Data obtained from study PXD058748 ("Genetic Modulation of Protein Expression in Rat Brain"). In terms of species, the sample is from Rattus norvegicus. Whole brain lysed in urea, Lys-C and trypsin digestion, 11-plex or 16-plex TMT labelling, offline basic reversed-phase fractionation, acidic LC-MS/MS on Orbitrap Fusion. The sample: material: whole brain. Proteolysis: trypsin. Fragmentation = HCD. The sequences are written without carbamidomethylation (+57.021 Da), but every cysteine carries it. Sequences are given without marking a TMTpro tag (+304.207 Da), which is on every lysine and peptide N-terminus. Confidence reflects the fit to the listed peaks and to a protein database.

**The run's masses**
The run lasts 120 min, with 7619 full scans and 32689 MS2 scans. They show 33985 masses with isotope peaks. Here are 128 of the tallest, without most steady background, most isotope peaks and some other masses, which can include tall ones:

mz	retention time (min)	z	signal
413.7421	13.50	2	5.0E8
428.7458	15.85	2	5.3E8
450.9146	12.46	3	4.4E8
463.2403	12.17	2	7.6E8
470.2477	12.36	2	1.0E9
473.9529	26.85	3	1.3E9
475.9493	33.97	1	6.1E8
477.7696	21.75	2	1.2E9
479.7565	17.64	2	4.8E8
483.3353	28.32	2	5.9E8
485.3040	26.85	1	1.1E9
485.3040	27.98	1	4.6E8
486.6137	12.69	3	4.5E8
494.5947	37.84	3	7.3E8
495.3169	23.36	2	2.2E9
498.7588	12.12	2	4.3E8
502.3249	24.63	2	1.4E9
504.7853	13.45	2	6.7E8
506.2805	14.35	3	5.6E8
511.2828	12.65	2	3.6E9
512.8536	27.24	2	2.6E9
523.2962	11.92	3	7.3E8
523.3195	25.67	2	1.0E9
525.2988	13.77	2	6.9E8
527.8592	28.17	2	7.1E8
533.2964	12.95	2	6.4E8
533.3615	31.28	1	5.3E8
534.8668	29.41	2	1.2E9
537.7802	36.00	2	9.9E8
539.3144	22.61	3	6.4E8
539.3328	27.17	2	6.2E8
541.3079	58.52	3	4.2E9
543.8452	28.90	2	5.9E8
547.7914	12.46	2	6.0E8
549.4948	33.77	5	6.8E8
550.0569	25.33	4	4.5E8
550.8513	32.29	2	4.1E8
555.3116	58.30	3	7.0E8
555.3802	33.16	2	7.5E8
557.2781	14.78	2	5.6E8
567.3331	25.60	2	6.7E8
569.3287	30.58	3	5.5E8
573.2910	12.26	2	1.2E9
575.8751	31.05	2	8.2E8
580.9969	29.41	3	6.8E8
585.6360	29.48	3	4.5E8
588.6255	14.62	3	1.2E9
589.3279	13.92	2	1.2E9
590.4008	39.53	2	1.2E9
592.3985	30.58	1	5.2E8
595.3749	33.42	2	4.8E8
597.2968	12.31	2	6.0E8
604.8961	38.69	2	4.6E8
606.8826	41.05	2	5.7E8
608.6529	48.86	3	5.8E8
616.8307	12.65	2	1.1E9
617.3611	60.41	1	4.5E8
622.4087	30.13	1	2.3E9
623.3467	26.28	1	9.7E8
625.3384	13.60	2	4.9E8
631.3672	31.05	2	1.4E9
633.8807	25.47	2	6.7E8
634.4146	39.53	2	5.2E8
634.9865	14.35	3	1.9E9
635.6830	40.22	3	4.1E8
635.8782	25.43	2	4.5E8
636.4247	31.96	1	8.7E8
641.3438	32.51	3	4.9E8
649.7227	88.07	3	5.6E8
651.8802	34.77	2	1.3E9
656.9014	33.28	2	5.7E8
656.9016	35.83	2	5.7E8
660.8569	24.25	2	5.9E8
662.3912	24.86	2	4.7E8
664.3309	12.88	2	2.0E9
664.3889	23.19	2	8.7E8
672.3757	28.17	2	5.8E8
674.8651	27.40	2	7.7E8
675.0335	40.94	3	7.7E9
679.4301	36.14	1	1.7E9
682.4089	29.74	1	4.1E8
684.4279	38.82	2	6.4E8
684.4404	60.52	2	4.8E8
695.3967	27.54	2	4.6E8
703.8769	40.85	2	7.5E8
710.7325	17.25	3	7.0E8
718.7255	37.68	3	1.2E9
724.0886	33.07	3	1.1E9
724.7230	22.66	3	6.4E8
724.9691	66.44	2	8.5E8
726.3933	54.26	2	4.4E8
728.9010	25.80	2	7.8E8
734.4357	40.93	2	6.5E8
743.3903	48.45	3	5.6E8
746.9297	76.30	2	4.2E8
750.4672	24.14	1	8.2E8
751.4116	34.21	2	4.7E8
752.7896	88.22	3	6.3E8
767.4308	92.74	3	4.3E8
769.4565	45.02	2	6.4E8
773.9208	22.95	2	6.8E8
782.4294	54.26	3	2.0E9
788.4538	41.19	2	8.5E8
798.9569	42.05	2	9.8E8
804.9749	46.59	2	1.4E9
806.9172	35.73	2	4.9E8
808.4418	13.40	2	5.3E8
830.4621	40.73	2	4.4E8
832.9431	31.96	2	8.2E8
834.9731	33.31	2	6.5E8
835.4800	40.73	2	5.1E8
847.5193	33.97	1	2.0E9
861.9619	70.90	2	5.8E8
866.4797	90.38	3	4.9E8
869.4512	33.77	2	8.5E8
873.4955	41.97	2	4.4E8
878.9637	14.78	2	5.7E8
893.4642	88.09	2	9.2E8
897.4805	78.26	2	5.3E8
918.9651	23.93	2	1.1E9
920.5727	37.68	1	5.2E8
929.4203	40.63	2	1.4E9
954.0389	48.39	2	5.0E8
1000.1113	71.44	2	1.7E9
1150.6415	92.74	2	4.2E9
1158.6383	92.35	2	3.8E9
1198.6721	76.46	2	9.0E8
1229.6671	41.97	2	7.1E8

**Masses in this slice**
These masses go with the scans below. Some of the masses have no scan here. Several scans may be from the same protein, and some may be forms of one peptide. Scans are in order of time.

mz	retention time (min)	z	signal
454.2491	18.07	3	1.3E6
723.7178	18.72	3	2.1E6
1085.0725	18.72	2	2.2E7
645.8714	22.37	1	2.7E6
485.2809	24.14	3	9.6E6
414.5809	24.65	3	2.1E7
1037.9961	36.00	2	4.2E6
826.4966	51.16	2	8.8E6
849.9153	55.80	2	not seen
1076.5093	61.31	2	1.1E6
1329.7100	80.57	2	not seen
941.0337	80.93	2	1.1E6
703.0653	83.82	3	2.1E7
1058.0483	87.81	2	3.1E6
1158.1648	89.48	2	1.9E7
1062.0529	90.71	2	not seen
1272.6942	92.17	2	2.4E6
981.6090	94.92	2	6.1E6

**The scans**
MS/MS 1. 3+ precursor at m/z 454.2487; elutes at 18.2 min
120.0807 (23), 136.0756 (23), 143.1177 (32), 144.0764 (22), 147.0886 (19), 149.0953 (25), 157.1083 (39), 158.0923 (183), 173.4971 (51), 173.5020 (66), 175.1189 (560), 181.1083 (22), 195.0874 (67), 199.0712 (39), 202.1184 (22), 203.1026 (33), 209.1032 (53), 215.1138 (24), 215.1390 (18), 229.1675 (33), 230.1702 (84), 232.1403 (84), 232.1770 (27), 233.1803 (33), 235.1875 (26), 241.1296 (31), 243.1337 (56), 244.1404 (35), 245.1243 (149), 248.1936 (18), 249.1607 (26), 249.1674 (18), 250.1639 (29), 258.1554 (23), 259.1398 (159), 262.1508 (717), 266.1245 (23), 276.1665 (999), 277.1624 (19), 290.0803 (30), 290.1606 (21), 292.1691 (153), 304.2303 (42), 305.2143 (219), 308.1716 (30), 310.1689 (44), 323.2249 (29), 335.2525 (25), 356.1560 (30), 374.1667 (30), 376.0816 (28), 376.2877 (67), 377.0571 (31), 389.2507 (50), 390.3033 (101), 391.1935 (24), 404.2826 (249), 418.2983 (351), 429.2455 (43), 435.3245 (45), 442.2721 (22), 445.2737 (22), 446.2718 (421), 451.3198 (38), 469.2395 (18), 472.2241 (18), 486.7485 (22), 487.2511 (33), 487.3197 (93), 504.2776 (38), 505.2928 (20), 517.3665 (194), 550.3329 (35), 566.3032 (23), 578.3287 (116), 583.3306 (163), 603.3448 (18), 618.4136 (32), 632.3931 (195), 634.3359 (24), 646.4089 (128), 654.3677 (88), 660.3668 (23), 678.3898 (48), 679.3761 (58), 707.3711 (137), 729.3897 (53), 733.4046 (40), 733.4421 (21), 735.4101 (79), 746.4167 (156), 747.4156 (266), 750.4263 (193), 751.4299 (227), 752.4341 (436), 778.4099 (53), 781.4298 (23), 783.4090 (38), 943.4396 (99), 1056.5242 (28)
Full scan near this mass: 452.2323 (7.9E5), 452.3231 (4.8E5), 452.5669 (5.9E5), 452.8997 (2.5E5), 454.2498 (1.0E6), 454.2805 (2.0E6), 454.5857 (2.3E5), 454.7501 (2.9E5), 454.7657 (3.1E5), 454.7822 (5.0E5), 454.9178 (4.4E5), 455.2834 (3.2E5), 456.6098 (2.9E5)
First choice: LCEAHGITR (99%)
Peak annotations:
175.12 y(1)
276.17 y(2)
389.25 y(3)
446.27 y(4)
583.33 y(5)
292.17 y(5)²⁺
654.37 y(6)
783.41 y(7)
943.44 y(8)
472.22 y(8)²⁺
418.30 b(1)
578.33 b(2)
707.37 b(3)
778.41 b(4)
486.75 b(6)²⁺
157.11 y(1)-H2O
158.09 y(1)-NH3
258.16 y(2)-H2O
259.14 y(2)-NH3
429.25 y(4)-NH3
566.30 y(5)-NH3
390.30 a(1)
550.33 a(2)
679.38 a(3)
181.11 internal-AH-CO
195.09 internal-HG
209.10 internal-AH
215.14 internal-IT
266.12 internal-AHG
290.08 internal-CE
308.17 internal-HGI
305.21 whole tag

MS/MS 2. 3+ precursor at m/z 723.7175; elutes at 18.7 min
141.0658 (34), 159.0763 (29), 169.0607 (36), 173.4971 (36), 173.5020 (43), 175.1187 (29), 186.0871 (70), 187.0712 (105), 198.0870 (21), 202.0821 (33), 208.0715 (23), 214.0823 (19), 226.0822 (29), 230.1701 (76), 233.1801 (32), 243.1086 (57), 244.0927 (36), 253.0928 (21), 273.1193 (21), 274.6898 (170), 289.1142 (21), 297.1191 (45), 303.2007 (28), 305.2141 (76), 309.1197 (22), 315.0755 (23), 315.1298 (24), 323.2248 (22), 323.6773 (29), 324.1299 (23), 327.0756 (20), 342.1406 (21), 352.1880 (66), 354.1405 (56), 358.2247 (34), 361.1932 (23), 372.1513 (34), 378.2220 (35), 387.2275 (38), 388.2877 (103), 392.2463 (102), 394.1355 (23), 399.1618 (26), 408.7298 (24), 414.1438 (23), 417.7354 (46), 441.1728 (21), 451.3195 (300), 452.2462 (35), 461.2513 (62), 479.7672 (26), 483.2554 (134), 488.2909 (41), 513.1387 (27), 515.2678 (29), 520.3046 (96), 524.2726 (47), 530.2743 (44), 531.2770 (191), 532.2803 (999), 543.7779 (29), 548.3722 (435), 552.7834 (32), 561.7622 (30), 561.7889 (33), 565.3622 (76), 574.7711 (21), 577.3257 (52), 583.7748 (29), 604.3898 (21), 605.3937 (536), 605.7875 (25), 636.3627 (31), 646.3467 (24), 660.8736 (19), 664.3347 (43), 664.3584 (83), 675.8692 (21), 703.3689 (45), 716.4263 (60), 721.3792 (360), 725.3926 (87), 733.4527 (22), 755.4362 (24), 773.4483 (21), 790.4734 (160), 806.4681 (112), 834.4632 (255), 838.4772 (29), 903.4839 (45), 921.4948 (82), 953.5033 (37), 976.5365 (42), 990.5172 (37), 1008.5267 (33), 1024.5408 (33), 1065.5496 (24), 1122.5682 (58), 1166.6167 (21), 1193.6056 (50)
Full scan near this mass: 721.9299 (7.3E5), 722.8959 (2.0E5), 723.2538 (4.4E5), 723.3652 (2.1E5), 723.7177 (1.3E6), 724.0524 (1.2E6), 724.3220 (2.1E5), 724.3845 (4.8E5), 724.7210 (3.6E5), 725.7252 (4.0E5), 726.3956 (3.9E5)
First choice: SQGSGLSSGGAGEGQGPK (99%)
Peak annotations:
451.32 y(1)
548.37 y(2)
274.69 y(2)²⁺
605.39 y(3)
303.20 y(3)²⁺
733.45 y(4)
790.47 y(5)
976.54 y(7)
392.25 b(1)
520.30 b(2)
577.33 b(3)
664.36 b(4)
721.38 b(5)
834.46 b(6)
921.49 b(7)
1008.53 b(8)
1065.55 b(9)
1122.57 b(10)
1193.61 b(11)
716.43 y(4)-NH3
773.45 y(5)-NH3
387.23 y(5)-NH3²⁺
479.77 y(7)-H2O²⁺
646.35 b(4)-H2O
703.37 b(5)-H2O
903.48 b(7)-H2O
990.52 b(8)-H2O
636.36 a(4)
806.47 a(6)
159.08 internal-GE-CO
169.06 internal-GE-H2O
186.09 internal-QG
187.07 internal-GE
202.08 internal-GSG
226.08 internal-GEG-H2O
243.11 internal-GQG
244.09 internal-GEG
273.12 internal-QGS
289.11 internal-SSGG
297.12 internal-EGQ-H2O
315.13 internal-EGQ
372.15 internal-GEGQ
305.21 whole tag

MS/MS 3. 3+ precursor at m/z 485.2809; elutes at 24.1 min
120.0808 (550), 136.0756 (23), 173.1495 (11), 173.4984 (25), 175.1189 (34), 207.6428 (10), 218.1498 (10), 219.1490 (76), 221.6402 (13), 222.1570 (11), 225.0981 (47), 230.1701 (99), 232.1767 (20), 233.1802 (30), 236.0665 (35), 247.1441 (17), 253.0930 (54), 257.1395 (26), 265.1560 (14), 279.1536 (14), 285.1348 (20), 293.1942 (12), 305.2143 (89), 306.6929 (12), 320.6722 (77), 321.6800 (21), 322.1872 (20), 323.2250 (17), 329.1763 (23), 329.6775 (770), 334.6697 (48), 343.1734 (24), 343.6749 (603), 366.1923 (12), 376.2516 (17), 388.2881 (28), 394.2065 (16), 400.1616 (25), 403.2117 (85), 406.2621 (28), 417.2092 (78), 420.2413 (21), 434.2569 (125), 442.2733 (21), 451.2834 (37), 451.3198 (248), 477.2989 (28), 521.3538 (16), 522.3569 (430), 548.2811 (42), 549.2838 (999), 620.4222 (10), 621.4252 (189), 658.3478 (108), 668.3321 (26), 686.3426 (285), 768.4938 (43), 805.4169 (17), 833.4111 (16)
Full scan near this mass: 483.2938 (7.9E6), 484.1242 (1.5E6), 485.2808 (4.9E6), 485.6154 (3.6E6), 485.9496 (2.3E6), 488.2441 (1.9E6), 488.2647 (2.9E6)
First choice: EDHFVAK (99%)
Peak annotations:
451.32 y(1)
522.36 y(2)
621.43 y(3)
768.49 y(4)
434.26 b(1)
549.28 b(2)
686.34 b(3)
343.67 b(3)²⁺
833.41 b(4)
417.21 b(4)²⁺
668.33 b(3)-H2O
334.67 b(3)-H2O²⁺
406.26 a(1)
658.35 a(3)
805.42 a(4)
219.15 internal-FV-CO
225.10 internal-DH-CO
247.14 internal-FV
253.09 internal-DH
257.14 internal-HF-CO
285.13 internal-HF
400.16 internal-DHF
120.08 immonium F
305.21 whole tag

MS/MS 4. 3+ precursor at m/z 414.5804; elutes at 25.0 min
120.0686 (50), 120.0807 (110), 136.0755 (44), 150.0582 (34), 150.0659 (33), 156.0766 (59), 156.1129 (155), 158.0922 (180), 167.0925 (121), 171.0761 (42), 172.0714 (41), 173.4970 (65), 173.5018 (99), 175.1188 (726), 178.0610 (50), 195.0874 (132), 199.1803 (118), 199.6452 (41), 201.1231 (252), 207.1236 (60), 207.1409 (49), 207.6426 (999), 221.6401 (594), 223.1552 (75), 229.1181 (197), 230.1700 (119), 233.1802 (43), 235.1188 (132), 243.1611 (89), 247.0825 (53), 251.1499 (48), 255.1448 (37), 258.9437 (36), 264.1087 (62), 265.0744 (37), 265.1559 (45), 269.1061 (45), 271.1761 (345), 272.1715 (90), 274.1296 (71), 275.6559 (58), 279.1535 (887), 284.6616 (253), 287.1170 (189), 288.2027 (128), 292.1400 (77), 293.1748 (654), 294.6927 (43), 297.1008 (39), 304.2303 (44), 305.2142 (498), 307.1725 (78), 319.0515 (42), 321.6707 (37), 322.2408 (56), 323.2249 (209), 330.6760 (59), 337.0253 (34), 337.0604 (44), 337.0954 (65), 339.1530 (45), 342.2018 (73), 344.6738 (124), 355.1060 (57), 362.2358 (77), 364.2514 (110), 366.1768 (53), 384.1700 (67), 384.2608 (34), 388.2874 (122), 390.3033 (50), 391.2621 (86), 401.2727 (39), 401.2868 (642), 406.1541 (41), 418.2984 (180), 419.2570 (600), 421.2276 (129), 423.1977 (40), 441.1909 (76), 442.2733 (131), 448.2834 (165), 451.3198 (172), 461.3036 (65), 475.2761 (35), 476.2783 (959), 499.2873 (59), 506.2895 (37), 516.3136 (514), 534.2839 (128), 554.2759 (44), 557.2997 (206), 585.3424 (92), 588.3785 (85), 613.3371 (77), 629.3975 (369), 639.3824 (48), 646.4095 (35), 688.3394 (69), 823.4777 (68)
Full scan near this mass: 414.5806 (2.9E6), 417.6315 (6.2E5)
First choice: NGHIDIIR (99%)
Peak annotations:
175.12 y(1)
288.20 y(2)
401.29 y(3)
516.31 y(4)
629.40 y(5)
823.48 y(7)
419.26 b(1)
476.28 b(2)
613.34 b(3)
307.17 b(3)²⁺
421.23 b(5)²⁺
158.09 y(1)-NH3
271.18 y(2)-NH3
384.26 y(3)-NH3
499.29 y(4)-NH3
391.26 a(1)
448.28 a(2)
585.34 a(3)
342.20 internal-IDI
366.18 internal-HID
423.20 internal-GHID
305.21 whole tag

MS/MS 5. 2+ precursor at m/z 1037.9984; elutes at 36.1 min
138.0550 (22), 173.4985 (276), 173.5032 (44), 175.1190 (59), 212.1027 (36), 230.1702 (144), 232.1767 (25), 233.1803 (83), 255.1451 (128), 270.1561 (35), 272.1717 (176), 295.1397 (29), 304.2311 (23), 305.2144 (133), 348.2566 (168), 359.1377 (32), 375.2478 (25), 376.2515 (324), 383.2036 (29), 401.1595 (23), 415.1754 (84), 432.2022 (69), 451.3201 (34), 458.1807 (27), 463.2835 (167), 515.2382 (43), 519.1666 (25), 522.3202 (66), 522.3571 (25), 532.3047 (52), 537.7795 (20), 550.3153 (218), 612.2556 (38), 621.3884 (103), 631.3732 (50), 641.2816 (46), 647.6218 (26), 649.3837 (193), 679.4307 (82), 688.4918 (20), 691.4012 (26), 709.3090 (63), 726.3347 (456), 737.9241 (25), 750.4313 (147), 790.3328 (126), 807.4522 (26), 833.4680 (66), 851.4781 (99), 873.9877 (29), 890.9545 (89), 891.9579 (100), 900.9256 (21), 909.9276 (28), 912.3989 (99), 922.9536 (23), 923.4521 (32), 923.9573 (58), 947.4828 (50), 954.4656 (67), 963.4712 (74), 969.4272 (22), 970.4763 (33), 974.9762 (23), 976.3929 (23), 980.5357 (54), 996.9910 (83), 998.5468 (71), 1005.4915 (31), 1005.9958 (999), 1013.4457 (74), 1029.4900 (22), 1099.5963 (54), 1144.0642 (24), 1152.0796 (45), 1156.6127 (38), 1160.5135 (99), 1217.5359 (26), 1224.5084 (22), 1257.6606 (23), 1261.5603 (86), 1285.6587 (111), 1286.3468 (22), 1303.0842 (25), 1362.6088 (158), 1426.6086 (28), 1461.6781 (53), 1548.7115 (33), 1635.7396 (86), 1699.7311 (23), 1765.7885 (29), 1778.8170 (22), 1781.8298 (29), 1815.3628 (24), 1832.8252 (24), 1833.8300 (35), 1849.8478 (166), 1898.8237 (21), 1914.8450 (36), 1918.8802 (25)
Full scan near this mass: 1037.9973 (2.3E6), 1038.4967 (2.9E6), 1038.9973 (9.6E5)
First choice: ASSVTTFTGEPNM[Oxidation]CPR (99%)
Peak annotations:
175.12 y(1)
272.17 y(2)
432.20 y(3)
790.33 y(6)
976.39 y(8)
1224.51 y(10)
1426.61 y(12)
1699.73 y(15)
376.25 b(1)
463.28 b(2)
550.32 b(3)
649.38 b(4)
750.43 b(5)
851.48 b(6)
998.55 b(7)
1099.60 b(8)
1156.61 b(9)
1285.66 b(10)
255.15 y(2)-NH3
415.18 y(3)-NH3
515.24 y(4)-CH4SO
726.33 y(6)-CH4SO
912.40 y(8)-CH4SO
1013.45 y(9)-CH4SO
1160.51 y(10)-CH4SO
1261.56 y(11)-CH4SO
1362.61 y(12)-CH4SO
1461.68 y(13)-CH4SO
1548.71 y(14)-CH4SO
1635.74 y(15)-CH4SO
532.30 b(3)-H2O
631.37 b(4)-H2O
833.47 b(6)-H2O
980.54 b(7)-H2O
348.26 a(1)
522.32 a(3)
621.39 a(4)
1257.66 a(10)
1006.00 precursor-CH4SO²⁺
1029.49 precursor-NH3²⁺
359.14 internal-PNM[Oxidation]
519.17 internal-PNM[Oxidation]C
305.21 whole tag

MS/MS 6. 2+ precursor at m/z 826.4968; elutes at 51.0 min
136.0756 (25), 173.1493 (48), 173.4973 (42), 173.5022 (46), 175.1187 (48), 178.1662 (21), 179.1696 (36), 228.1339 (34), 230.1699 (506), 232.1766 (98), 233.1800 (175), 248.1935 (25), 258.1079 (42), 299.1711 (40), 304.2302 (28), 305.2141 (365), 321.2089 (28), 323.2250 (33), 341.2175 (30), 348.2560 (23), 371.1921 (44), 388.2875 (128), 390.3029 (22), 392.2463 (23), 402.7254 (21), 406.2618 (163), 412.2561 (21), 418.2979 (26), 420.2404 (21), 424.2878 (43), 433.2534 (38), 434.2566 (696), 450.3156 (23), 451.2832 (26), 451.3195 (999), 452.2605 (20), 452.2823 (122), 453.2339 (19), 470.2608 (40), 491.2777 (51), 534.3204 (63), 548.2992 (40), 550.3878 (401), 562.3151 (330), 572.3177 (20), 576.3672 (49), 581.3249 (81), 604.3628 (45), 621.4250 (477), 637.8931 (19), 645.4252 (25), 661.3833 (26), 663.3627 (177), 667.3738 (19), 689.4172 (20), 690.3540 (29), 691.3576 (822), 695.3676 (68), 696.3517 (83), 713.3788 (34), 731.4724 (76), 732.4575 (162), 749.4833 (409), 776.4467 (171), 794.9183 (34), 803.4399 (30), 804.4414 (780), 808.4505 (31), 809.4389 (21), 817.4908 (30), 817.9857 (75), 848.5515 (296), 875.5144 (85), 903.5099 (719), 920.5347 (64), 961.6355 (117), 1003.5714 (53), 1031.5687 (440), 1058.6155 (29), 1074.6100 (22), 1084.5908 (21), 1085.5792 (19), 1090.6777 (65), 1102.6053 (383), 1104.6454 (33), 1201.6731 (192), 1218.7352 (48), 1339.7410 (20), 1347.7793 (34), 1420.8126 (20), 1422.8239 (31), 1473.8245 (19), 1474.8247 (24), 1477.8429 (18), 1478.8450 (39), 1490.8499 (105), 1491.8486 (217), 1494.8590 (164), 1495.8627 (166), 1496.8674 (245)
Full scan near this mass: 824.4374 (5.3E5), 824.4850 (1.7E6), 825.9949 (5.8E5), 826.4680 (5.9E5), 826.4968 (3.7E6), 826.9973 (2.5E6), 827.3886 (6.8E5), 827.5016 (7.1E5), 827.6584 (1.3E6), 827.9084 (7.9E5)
First choice: EQELVQAVK (99%)
Peak annotations:
451.32 y(1)
550.39 y(2)
621.43 y(3)
749.48 y(4)
848.55 y(5)
961.64 y(6)
1090.68 y(7)
1218.74 y(8)
434.26 b(1)
562.32 b(2)
691.36 b(3)
804.44 b(4)
903.51 b(5)
1031.57 b(6)
1102.61 b(7)
1201.67 b(8)
731.47 y(4)-H2O
732.46 y(4)-NH3
1084.59 b(7)-H2O
1085.58 b(7)-NH3
406.26 a(1)
534.32 a(2)
663.36 a(3)
776.45 a(4)
875.51 a(5)
1003.57 a(6)
1074.61 a(7)
817.49 precursor-H2O²⁺
817.99 precursor-NH3²⁺
228.13 internal-VQ
258.11 internal-QE
299.17 internal-VQA
341.22 internal-LVQ
371.19 internal-QEL
412.26 internal-LVQA
470.26 internal-QELV
305.21 whole tag

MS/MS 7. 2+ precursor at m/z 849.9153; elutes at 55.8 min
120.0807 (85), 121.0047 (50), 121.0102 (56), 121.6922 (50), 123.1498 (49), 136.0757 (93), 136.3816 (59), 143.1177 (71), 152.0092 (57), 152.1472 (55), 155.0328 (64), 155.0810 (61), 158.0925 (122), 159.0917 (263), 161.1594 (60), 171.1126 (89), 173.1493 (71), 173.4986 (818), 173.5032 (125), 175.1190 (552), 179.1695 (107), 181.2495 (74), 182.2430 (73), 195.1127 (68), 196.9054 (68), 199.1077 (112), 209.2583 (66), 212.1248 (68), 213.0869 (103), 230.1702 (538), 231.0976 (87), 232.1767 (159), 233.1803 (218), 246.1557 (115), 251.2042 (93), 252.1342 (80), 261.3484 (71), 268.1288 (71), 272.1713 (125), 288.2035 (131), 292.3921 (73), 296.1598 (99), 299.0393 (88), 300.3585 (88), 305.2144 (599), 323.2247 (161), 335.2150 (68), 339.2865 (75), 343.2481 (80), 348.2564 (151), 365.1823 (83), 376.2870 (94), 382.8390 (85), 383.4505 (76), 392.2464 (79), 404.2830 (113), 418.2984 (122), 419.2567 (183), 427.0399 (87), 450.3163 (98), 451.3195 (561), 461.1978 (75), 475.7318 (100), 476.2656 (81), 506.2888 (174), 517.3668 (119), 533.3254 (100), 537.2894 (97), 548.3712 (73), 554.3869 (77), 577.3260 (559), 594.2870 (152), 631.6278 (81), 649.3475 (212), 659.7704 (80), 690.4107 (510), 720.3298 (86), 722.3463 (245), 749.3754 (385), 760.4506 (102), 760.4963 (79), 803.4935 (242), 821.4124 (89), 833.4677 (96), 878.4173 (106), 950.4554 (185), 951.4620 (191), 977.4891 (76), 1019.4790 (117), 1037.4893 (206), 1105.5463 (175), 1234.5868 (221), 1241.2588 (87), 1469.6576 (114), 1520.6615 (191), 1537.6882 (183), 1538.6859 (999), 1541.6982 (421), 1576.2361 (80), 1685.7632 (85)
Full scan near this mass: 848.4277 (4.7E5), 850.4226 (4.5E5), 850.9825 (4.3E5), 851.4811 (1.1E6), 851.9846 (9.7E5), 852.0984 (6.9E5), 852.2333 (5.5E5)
First choice: CEQVESWMVAR (99%)
Peak annotations:
175.12 y(1)
246.16 y(2)
476.27 y(4)
749.38 y(6)
878.42 y(7)
977.49 y(8)
1105.55 y(9)
1234.59 y(10)
594.29 b(2)
722.35 b(3)
821.41 b(4)
950.46 b(5)
1037.49 b(6)
158.09 y(1)-NH3
1019.48 b(6)-H2O
159.09 immonium W
305.21 whole tag
951.46 b(5) 13C

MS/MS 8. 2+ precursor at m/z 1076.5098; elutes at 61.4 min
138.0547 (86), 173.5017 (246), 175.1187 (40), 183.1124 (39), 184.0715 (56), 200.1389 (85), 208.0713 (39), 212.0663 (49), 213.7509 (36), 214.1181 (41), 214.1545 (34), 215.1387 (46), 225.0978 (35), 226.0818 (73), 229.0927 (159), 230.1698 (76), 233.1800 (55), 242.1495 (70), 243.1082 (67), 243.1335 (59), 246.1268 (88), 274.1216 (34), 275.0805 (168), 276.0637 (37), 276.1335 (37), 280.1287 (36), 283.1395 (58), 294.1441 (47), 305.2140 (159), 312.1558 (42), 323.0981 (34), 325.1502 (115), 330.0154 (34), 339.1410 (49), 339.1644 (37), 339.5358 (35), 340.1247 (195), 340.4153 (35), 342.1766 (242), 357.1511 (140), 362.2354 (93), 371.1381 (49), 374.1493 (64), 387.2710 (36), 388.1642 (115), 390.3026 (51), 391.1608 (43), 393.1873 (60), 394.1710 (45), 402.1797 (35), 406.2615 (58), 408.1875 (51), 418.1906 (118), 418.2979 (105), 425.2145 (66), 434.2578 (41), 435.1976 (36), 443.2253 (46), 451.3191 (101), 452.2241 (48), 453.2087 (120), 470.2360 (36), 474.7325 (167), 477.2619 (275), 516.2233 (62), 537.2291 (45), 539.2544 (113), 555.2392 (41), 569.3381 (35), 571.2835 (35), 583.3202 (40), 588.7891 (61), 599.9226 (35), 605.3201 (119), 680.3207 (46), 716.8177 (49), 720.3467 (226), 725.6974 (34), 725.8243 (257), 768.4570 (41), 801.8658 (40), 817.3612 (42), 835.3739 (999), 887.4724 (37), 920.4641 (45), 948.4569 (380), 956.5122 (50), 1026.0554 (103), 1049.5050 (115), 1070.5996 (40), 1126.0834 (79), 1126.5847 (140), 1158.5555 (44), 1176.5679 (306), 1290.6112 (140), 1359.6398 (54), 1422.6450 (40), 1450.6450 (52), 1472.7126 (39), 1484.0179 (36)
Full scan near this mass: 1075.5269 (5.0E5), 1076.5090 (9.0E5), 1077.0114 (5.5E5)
First choice: GDQDDLEVNCLQNNLT (99%)
Peak annotations:
362.24 b(1)
477.26 b(2)
605.32 b(3)
720.35 b(4)
835.37 b(5)
948.46 b(6)
1176.57 b(8)
1290.61 b(9)
1450.65 b(10)
215.14 y(2)-H2O
443.23 y(4)-H2O
571.28 y(5)-H2O
817.36 b(5)-H2O
1158.56 b(8)-H2O
920.46 a(6)
1422.65 a(10)
342.18 internal-NNL
357.15 internal-QNN
374.15 internal-VNC
388.16 internal-NCL
402.18 internal-CLQ
470.24 internal-LQNN
516.22 internal-NCLQ
305.21 whole tag

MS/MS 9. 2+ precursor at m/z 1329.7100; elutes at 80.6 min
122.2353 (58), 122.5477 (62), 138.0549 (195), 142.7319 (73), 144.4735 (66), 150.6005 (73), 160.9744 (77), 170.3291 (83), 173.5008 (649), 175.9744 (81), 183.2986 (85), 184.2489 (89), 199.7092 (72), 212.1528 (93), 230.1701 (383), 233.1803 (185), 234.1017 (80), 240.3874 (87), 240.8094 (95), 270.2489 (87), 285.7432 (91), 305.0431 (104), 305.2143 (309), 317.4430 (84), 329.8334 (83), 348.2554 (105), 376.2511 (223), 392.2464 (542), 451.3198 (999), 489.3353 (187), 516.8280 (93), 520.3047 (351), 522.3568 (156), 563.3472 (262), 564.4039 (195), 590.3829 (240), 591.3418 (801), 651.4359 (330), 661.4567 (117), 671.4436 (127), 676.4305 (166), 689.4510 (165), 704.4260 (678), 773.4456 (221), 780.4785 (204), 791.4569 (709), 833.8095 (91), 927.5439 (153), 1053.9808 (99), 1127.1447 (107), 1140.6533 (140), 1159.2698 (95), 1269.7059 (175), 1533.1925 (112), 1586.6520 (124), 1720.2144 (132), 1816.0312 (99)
First choice: SQALSPEASVDEGGVFESLK (99%)
Peak annotations:
451.32 y(1)
564.40 y(2)
651.44 y(3)
780.48 y(4)
927.54 y(5)
1140.65 y(8)
1269.71 y(9)
392.25 b(1)
520.30 b(2)
591.34 b(3)
704.43 b(4)
791.46 b(5)
773.45 b(5)-H2O
563.35 a(3)
676.43 a(4)
305.21 whole tag

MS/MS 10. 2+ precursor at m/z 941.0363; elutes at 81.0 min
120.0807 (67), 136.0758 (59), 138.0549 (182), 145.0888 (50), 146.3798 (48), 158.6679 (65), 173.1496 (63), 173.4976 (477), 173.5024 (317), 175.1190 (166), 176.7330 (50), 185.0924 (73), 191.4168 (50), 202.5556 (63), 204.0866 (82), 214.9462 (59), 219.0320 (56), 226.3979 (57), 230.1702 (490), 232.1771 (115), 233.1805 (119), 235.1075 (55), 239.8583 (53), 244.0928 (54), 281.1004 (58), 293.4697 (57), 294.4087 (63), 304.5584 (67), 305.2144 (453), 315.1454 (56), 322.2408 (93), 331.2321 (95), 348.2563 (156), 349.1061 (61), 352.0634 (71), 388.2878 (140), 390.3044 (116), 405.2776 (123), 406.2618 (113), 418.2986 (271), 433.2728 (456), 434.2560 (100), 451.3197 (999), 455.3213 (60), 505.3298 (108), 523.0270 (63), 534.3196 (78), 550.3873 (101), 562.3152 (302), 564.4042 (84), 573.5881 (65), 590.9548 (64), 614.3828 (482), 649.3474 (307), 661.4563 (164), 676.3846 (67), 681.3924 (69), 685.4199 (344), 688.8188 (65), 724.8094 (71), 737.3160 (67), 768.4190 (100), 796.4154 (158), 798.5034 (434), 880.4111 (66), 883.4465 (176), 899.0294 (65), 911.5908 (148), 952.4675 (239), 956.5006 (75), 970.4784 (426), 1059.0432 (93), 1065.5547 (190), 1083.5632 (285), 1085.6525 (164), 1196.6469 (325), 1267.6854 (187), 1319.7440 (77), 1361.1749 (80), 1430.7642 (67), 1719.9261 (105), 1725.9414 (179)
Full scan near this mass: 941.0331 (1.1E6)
First choice: QESFSSILAYK (99%)
Peak annotations:
451.32 y(1)
614.38 y(2)
685.42 y(3)
798.50 y(4)
911.59 y(5)
1085.65 y(7)
1319.74 y(9)
433.27 b(1)
562.32 b(2)
649.35 b(3)
796.42 b(4)
883.45 b(5)
970.48 b(6)
1083.56 b(7)
1196.65 b(8)
1267.69 b(9)
952.47 b(6)-H2O
1065.55 b(7)-H2O
405.28 a(1)
534.32 a(2)
768.42 a(4)
235.11 internal-SF
120.08 immonium F
136.08 immonium Y
305.21 whole tag

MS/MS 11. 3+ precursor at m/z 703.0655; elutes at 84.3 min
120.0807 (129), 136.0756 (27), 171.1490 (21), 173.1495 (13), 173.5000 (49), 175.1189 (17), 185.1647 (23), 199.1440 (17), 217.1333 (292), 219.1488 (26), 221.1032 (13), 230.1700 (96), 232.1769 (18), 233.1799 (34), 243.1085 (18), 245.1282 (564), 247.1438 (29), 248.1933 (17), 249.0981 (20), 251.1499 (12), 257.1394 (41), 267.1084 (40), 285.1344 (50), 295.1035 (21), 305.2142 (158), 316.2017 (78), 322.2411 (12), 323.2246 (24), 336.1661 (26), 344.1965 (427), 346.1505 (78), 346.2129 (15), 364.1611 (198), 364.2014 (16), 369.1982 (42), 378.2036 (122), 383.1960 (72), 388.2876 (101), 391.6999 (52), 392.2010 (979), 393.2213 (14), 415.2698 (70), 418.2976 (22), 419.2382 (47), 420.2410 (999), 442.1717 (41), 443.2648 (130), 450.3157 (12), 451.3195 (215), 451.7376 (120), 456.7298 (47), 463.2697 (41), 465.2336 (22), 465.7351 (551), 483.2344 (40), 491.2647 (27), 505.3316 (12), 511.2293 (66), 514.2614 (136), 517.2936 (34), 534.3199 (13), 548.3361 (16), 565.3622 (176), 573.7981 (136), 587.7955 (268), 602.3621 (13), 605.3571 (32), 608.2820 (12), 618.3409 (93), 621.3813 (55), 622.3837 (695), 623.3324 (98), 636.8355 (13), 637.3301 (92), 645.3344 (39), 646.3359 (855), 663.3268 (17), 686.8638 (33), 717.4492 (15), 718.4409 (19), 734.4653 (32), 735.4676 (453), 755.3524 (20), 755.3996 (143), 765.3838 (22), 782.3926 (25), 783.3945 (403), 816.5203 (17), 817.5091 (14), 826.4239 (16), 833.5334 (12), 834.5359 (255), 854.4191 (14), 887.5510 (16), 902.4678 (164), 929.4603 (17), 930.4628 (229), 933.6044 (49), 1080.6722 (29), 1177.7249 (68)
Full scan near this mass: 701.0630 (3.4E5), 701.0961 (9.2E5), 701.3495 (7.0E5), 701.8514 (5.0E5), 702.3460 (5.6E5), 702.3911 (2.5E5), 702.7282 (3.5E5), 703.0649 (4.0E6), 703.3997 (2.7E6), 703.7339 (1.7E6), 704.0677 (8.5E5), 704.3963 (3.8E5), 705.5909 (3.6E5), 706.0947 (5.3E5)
First choice: DPEHFPFVVLGNK (99%)
Peak annotations:
451.32 y(1)
565.36 y(2)
622.38 y(3)
735.47 y(4)
834.54 y(5)
933.60 y(6)
1080.67 y(7)
1177.72 y(8)
420.24 b(1)
517.29 b(2)
646.34 b(3)
783.39 b(4)
392.20 b(4)²⁺
930.46 b(5)
465.74 b(5)²⁺
514.26 b(6)²⁺
587.80 b(7)²⁺
637.33 b(8)²⁺
686.86 b(9)²⁺
548.34 y(2)-NH3
605.36 y(3)-NH3
718.44 y(4)-NH3
817.51 y(5)-NH3
765.38 b(4)-H2O
383.20 b(4)-H2O²⁺
456.73 b(5)-H2O²⁺
618.34 a(3)
755.40 a(4)
902.47 a(5)
171.15 internal-VV-CO
199.14 internal-VV
217.13 internal-FP-CO
219.15 internal-FV-CO
245.13 internal-FP
247.14 internal-FV
249.10 internal-EH-H2O
257.14 internal-HF-CO
267.11 internal-EH
285.13 internal-HF
344.20 internal-PFV
346.15 internal-PEH-H2O
346.21 internal-FVV
364.16 internal-PEH
443.26 internal-PFVV
491.26 internal-FPFV
511.23 internal-PEHF
608.28 internal-PEHFP
755.35 internal-PEHFPF
120.08 immonium F
305.21 whole tag

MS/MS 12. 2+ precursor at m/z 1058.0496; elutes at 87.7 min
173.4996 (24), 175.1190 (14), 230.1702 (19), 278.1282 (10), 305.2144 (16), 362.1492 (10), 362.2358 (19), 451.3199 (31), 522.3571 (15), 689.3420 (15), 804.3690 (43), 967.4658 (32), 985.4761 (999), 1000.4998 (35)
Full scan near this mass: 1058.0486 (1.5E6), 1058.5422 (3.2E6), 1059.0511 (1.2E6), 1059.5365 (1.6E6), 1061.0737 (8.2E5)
First choice: GPDDDPATLFEMAK (90%)
Peak annotations:
451.32 y(1)
522.36 y(2)
362.24 b(1)
689.34 b(4)
804.37 b(5)
305.21 whole tag

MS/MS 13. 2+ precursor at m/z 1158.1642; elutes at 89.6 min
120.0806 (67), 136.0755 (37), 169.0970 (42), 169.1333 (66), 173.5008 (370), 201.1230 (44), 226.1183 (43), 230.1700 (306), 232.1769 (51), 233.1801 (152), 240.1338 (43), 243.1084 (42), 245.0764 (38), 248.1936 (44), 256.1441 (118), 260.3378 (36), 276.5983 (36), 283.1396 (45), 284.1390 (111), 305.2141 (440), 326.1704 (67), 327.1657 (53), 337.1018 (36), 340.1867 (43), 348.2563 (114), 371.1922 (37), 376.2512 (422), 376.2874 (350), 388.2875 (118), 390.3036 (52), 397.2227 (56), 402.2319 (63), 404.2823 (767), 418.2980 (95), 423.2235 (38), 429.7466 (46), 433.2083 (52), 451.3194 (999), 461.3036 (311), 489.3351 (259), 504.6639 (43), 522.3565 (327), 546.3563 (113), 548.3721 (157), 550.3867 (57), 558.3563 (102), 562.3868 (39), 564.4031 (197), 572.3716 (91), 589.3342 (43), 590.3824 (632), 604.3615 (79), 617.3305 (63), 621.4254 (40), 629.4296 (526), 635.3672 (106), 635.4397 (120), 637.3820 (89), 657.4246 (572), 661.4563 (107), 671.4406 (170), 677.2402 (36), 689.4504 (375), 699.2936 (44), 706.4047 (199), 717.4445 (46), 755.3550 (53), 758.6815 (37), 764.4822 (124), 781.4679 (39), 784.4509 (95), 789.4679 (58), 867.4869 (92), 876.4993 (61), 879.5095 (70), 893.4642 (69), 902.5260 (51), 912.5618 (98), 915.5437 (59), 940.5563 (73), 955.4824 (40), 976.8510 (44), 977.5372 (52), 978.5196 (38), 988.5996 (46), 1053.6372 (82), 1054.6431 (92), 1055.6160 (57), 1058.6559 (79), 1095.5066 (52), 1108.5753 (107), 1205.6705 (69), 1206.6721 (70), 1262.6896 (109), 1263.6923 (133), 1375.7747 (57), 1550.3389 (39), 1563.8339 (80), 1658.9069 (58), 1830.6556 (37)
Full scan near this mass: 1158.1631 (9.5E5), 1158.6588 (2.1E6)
First choice: VGPVPWLGPQTDEAIK (99%)
Peak annotations:
451.32 y(1)
564.40 y(2)
635.44 y(3)
764.48 y(4)
879.51 y(5)
1205.67 y(8)
1262.69 y(9)
1375.77 y(10)
1658.91 y(12)
404.28 b(1)
461.30 b(2)
558.36 b(3)
657.42 b(4)
940.56 b(6)
1053.64 b(7)
376.29 a(1)
629.43 a(4)
912.56 a(6)
283.14 internal-GPQ
327.17 internal-PQT
397.22 internal-PWL
305.21 whole tag
1054.64 b(7) 13C
1206.67 y(8) 13C
1263.69 y(9) 13C

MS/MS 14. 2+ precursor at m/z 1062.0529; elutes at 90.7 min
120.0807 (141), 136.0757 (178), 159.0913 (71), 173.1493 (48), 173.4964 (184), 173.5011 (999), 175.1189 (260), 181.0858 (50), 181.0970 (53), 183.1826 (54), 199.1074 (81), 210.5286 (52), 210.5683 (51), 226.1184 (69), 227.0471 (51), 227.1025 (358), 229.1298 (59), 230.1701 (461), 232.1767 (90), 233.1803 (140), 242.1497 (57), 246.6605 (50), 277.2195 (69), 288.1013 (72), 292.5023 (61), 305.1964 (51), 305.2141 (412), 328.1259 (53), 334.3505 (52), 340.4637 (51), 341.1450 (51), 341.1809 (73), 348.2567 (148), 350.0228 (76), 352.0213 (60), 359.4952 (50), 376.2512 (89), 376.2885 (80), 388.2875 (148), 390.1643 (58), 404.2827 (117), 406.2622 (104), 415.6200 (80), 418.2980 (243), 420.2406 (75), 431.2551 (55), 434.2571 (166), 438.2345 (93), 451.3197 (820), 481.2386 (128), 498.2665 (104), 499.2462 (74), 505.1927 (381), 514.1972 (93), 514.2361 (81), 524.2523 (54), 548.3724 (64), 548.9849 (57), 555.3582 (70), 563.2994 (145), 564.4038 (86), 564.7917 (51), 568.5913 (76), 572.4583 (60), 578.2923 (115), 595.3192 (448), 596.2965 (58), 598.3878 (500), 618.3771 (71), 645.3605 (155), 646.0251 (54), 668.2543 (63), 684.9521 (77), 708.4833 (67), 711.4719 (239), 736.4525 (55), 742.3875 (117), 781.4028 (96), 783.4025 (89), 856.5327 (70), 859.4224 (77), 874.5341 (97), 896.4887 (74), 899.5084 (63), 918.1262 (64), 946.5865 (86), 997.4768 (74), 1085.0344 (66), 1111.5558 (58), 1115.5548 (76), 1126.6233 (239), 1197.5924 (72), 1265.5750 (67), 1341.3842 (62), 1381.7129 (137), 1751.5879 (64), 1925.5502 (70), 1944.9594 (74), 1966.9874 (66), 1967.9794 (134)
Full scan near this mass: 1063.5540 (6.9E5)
First choice: EEAFTDLSLAFPPPER (99%)
Peak annotations:
175.12 y(1)
498.27 y(4)
595.32 y(5)
742.39 y(6)
1126.62 y(10)
434.26 b(1)
563.30 b(2)
781.40 b(4)
997.48 b(6)
1197.59 b(8)
1381.71 b(10)
481.24 y(4)-NH3
578.29 y(5)-NH3
406.26 a(1)
120.08 immonium F
305.21 whole tag

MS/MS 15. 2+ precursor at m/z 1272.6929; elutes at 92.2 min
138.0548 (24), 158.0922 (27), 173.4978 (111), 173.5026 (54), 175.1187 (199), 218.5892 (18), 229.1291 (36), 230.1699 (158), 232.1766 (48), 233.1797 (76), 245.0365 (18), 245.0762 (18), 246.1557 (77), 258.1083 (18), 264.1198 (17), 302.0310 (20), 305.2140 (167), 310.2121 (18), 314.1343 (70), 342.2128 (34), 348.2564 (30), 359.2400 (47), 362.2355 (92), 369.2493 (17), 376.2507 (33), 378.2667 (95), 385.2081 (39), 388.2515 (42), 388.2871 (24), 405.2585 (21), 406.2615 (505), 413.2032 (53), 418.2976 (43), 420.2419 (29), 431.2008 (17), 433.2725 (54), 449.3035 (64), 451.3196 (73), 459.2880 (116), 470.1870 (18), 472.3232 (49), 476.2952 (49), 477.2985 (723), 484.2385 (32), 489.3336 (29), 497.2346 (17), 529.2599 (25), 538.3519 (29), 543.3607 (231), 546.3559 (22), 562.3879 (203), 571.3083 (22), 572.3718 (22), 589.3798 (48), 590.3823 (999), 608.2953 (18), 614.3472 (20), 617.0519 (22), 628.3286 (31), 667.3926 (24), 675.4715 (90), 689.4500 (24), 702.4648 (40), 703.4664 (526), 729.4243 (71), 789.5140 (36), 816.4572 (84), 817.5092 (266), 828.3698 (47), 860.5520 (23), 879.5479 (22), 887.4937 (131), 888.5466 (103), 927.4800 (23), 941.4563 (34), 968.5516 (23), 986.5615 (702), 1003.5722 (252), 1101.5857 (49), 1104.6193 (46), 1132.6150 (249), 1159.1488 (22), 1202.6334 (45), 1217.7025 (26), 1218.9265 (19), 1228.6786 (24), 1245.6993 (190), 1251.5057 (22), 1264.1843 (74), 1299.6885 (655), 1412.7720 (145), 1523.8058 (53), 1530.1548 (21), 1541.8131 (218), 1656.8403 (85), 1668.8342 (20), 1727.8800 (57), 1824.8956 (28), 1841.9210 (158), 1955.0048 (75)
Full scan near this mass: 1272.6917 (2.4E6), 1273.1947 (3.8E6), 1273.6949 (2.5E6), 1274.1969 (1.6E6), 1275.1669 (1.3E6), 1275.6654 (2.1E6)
First choice: TALINADELPTDVASGEALLAR (99%)
Peak annotations:
175.12 y(1)
246.16 y(2)
359.24 y(3)
472.32 y(4)
543.36 y(5)
729.42 y(7)
816.46 y(8)
887.49 y(9)
986.56 y(10)
1101.59 y(11)
1202.63 y(12)
1299.69 y(13)
1412.77 y(14)
1541.81 y(15)
1656.84 y(16)
1727.88 y(17)
1841.92 y(18)
1955.00 y(19)
406.26 b(1)
477.30 b(2)
590.38 b(3)
703.47 b(4)
817.51 b(5)
888.55 b(6)
1003.57 b(7)
1132.62 b(8)
1245.70 b(9)
158.09 y(1)-NH3
229.13 y(2)-NH3
342.21 y(3)-NH3
968.55 y(10)-H2O
1523.81 y(15)-H2O
1824.90 y(18)-NH3
459.29 b(2)-H2O
572.37 b(3)-H2O
1228.68 b(9)-NH3
378.27 a(1)
449.30 a(2)
562.39 a(3)
675.47 a(4)
789.51 a(5)
860.55 a(6)
1104.62 a(8)
1217.70 a(9)
1264.18 precursor-NH3²⁺
245.08 internal-DE
258.11 internal-GEA
314.13 internal-PTD
369.25 internal-ALLA
413.20 internal-PTDV
484.24 internal-PTDVA
305.21 whole tag

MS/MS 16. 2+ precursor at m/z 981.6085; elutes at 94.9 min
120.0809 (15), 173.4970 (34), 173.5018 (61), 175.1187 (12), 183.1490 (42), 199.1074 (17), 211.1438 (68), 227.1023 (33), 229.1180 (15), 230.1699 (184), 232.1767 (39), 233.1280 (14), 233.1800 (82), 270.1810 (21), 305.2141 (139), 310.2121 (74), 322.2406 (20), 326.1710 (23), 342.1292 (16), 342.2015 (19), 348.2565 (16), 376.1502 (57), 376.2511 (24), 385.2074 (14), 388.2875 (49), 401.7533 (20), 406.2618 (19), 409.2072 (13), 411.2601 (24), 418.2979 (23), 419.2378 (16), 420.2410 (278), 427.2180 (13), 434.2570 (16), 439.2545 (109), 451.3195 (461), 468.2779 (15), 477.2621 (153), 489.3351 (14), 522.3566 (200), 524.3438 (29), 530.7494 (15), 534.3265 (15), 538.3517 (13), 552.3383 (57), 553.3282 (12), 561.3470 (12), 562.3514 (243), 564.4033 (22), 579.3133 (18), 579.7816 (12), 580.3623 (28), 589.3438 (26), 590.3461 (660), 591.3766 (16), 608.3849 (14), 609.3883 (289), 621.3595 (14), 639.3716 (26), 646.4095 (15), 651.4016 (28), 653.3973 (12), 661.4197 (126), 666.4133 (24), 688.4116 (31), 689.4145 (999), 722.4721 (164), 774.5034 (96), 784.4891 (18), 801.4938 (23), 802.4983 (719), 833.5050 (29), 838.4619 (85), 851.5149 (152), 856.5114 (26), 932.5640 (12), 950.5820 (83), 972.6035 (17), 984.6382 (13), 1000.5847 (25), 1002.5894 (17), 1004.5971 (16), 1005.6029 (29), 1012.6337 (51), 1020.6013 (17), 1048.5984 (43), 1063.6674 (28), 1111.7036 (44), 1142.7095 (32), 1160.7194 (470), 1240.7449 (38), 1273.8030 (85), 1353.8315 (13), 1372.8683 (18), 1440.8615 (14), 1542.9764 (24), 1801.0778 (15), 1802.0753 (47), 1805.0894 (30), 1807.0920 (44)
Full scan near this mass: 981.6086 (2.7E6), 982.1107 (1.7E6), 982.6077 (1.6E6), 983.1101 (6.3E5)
First choice: DGLVIPLVELSAK (99%)
Peak annotations:
451.32 y(1)
522.36 y(2)
609.39 y(3)
722.47 y(4)
851.51 y(5)
950.58 y(6)
1063.67 y(7)
1160.72 y(8)
1273.80 y(9)
1372.87 y(10)
1542.98 y(12)
420.24 b(1)
477.26 b(2)
590.35 b(3)
689.41 b(4)
802.50 b(5)
1012.63 b(7)
1111.70 b(8)
1240.74 b(9)
1353.83 b(10)
1440.86 b(11)
591.38 y(3)-H2O
833.51 y(5)-H2O
932.56 y(6)-H2O
1142.71 y(8)-H2O
784.49 b(5)-H2O
562.35 a(3)
661.42 a(4)
774.50 a(5)
984.64 a(7)
972.60 precursor-H2O²⁺
183.15 internal-IP-CO
211.14 internal-IP
229.12 internal-VE
270.18 internal-GLV
310.21 internal-VIP
342.20 internal-LVE
439.25 internal-PLVE
552.34 internal-PLVEL
639.37 internal-PLVELS
305.21 whole tag

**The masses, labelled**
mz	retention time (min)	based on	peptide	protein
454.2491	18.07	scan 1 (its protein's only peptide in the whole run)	LCEAHGITR	Major urinary protein (P02761) (rests on one peptide)
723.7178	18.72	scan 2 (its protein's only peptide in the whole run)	SQGSGLSSGGAGEGQGPK	Eprs1 (rests on one peptide)
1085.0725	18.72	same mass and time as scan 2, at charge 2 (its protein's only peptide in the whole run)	SQGSGLSSGGAGEGQGPK	Eprs1 (rests on one peptide)
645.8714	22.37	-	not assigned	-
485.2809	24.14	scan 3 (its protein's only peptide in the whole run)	EDHFVAK	Lyst (rests on one peptide)
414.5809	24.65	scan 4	NGHIDIIR	Caskin1
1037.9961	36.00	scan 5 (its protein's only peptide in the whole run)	ASSVTTFTGEPNM[Oxidation]CPR	Crip2 (rests on one peptide)
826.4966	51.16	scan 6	EQELVQAVK	Caskin1
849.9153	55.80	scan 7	CEQVESWMVAR	Spta1
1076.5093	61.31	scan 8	GDQDDLEVNCLQNNLT	Cspg5
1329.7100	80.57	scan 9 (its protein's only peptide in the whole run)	SQALSPEASVDEGGVFESLK	Uncharacterized protein RGD1560195_predicted (A6J1L8) (rests on one peptide)
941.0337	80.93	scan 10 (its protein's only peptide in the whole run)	QESFSSILAYK	Abca5 (rests on one peptide)
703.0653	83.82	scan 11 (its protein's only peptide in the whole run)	DPEHFPFVVLGNK	Rab9b (rests on one peptide)
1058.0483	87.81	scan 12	GPDDDPATLFEMAK	Sacs
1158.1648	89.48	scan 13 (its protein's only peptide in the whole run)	VGPVPWLGPQTDEAIK	Fech (rests on one peptide)
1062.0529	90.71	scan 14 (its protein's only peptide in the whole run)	EEAFTDLSLAFPPPER	Usp35 (rests on one peptide)
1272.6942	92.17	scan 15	TALINADELPTDVASGEALLAR	Spta1
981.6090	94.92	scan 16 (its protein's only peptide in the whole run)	DGLVIPLVELSAK	Zswim8 (rests on one peptide)

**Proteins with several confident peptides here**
- Scans 4 and 6: 2 peptides of Caskin-1 (Caskin1, Q8VHK2). These scans cover residues 4-12 and 199-206 of its 1430 residues.
- Scans 7 and 15: 2 peptides of Spectrin alpha chain, erythrocytic 1 (Spta1, D4A678). These scans cover residues 388-409 and 1402-1412 of its 2415 residues.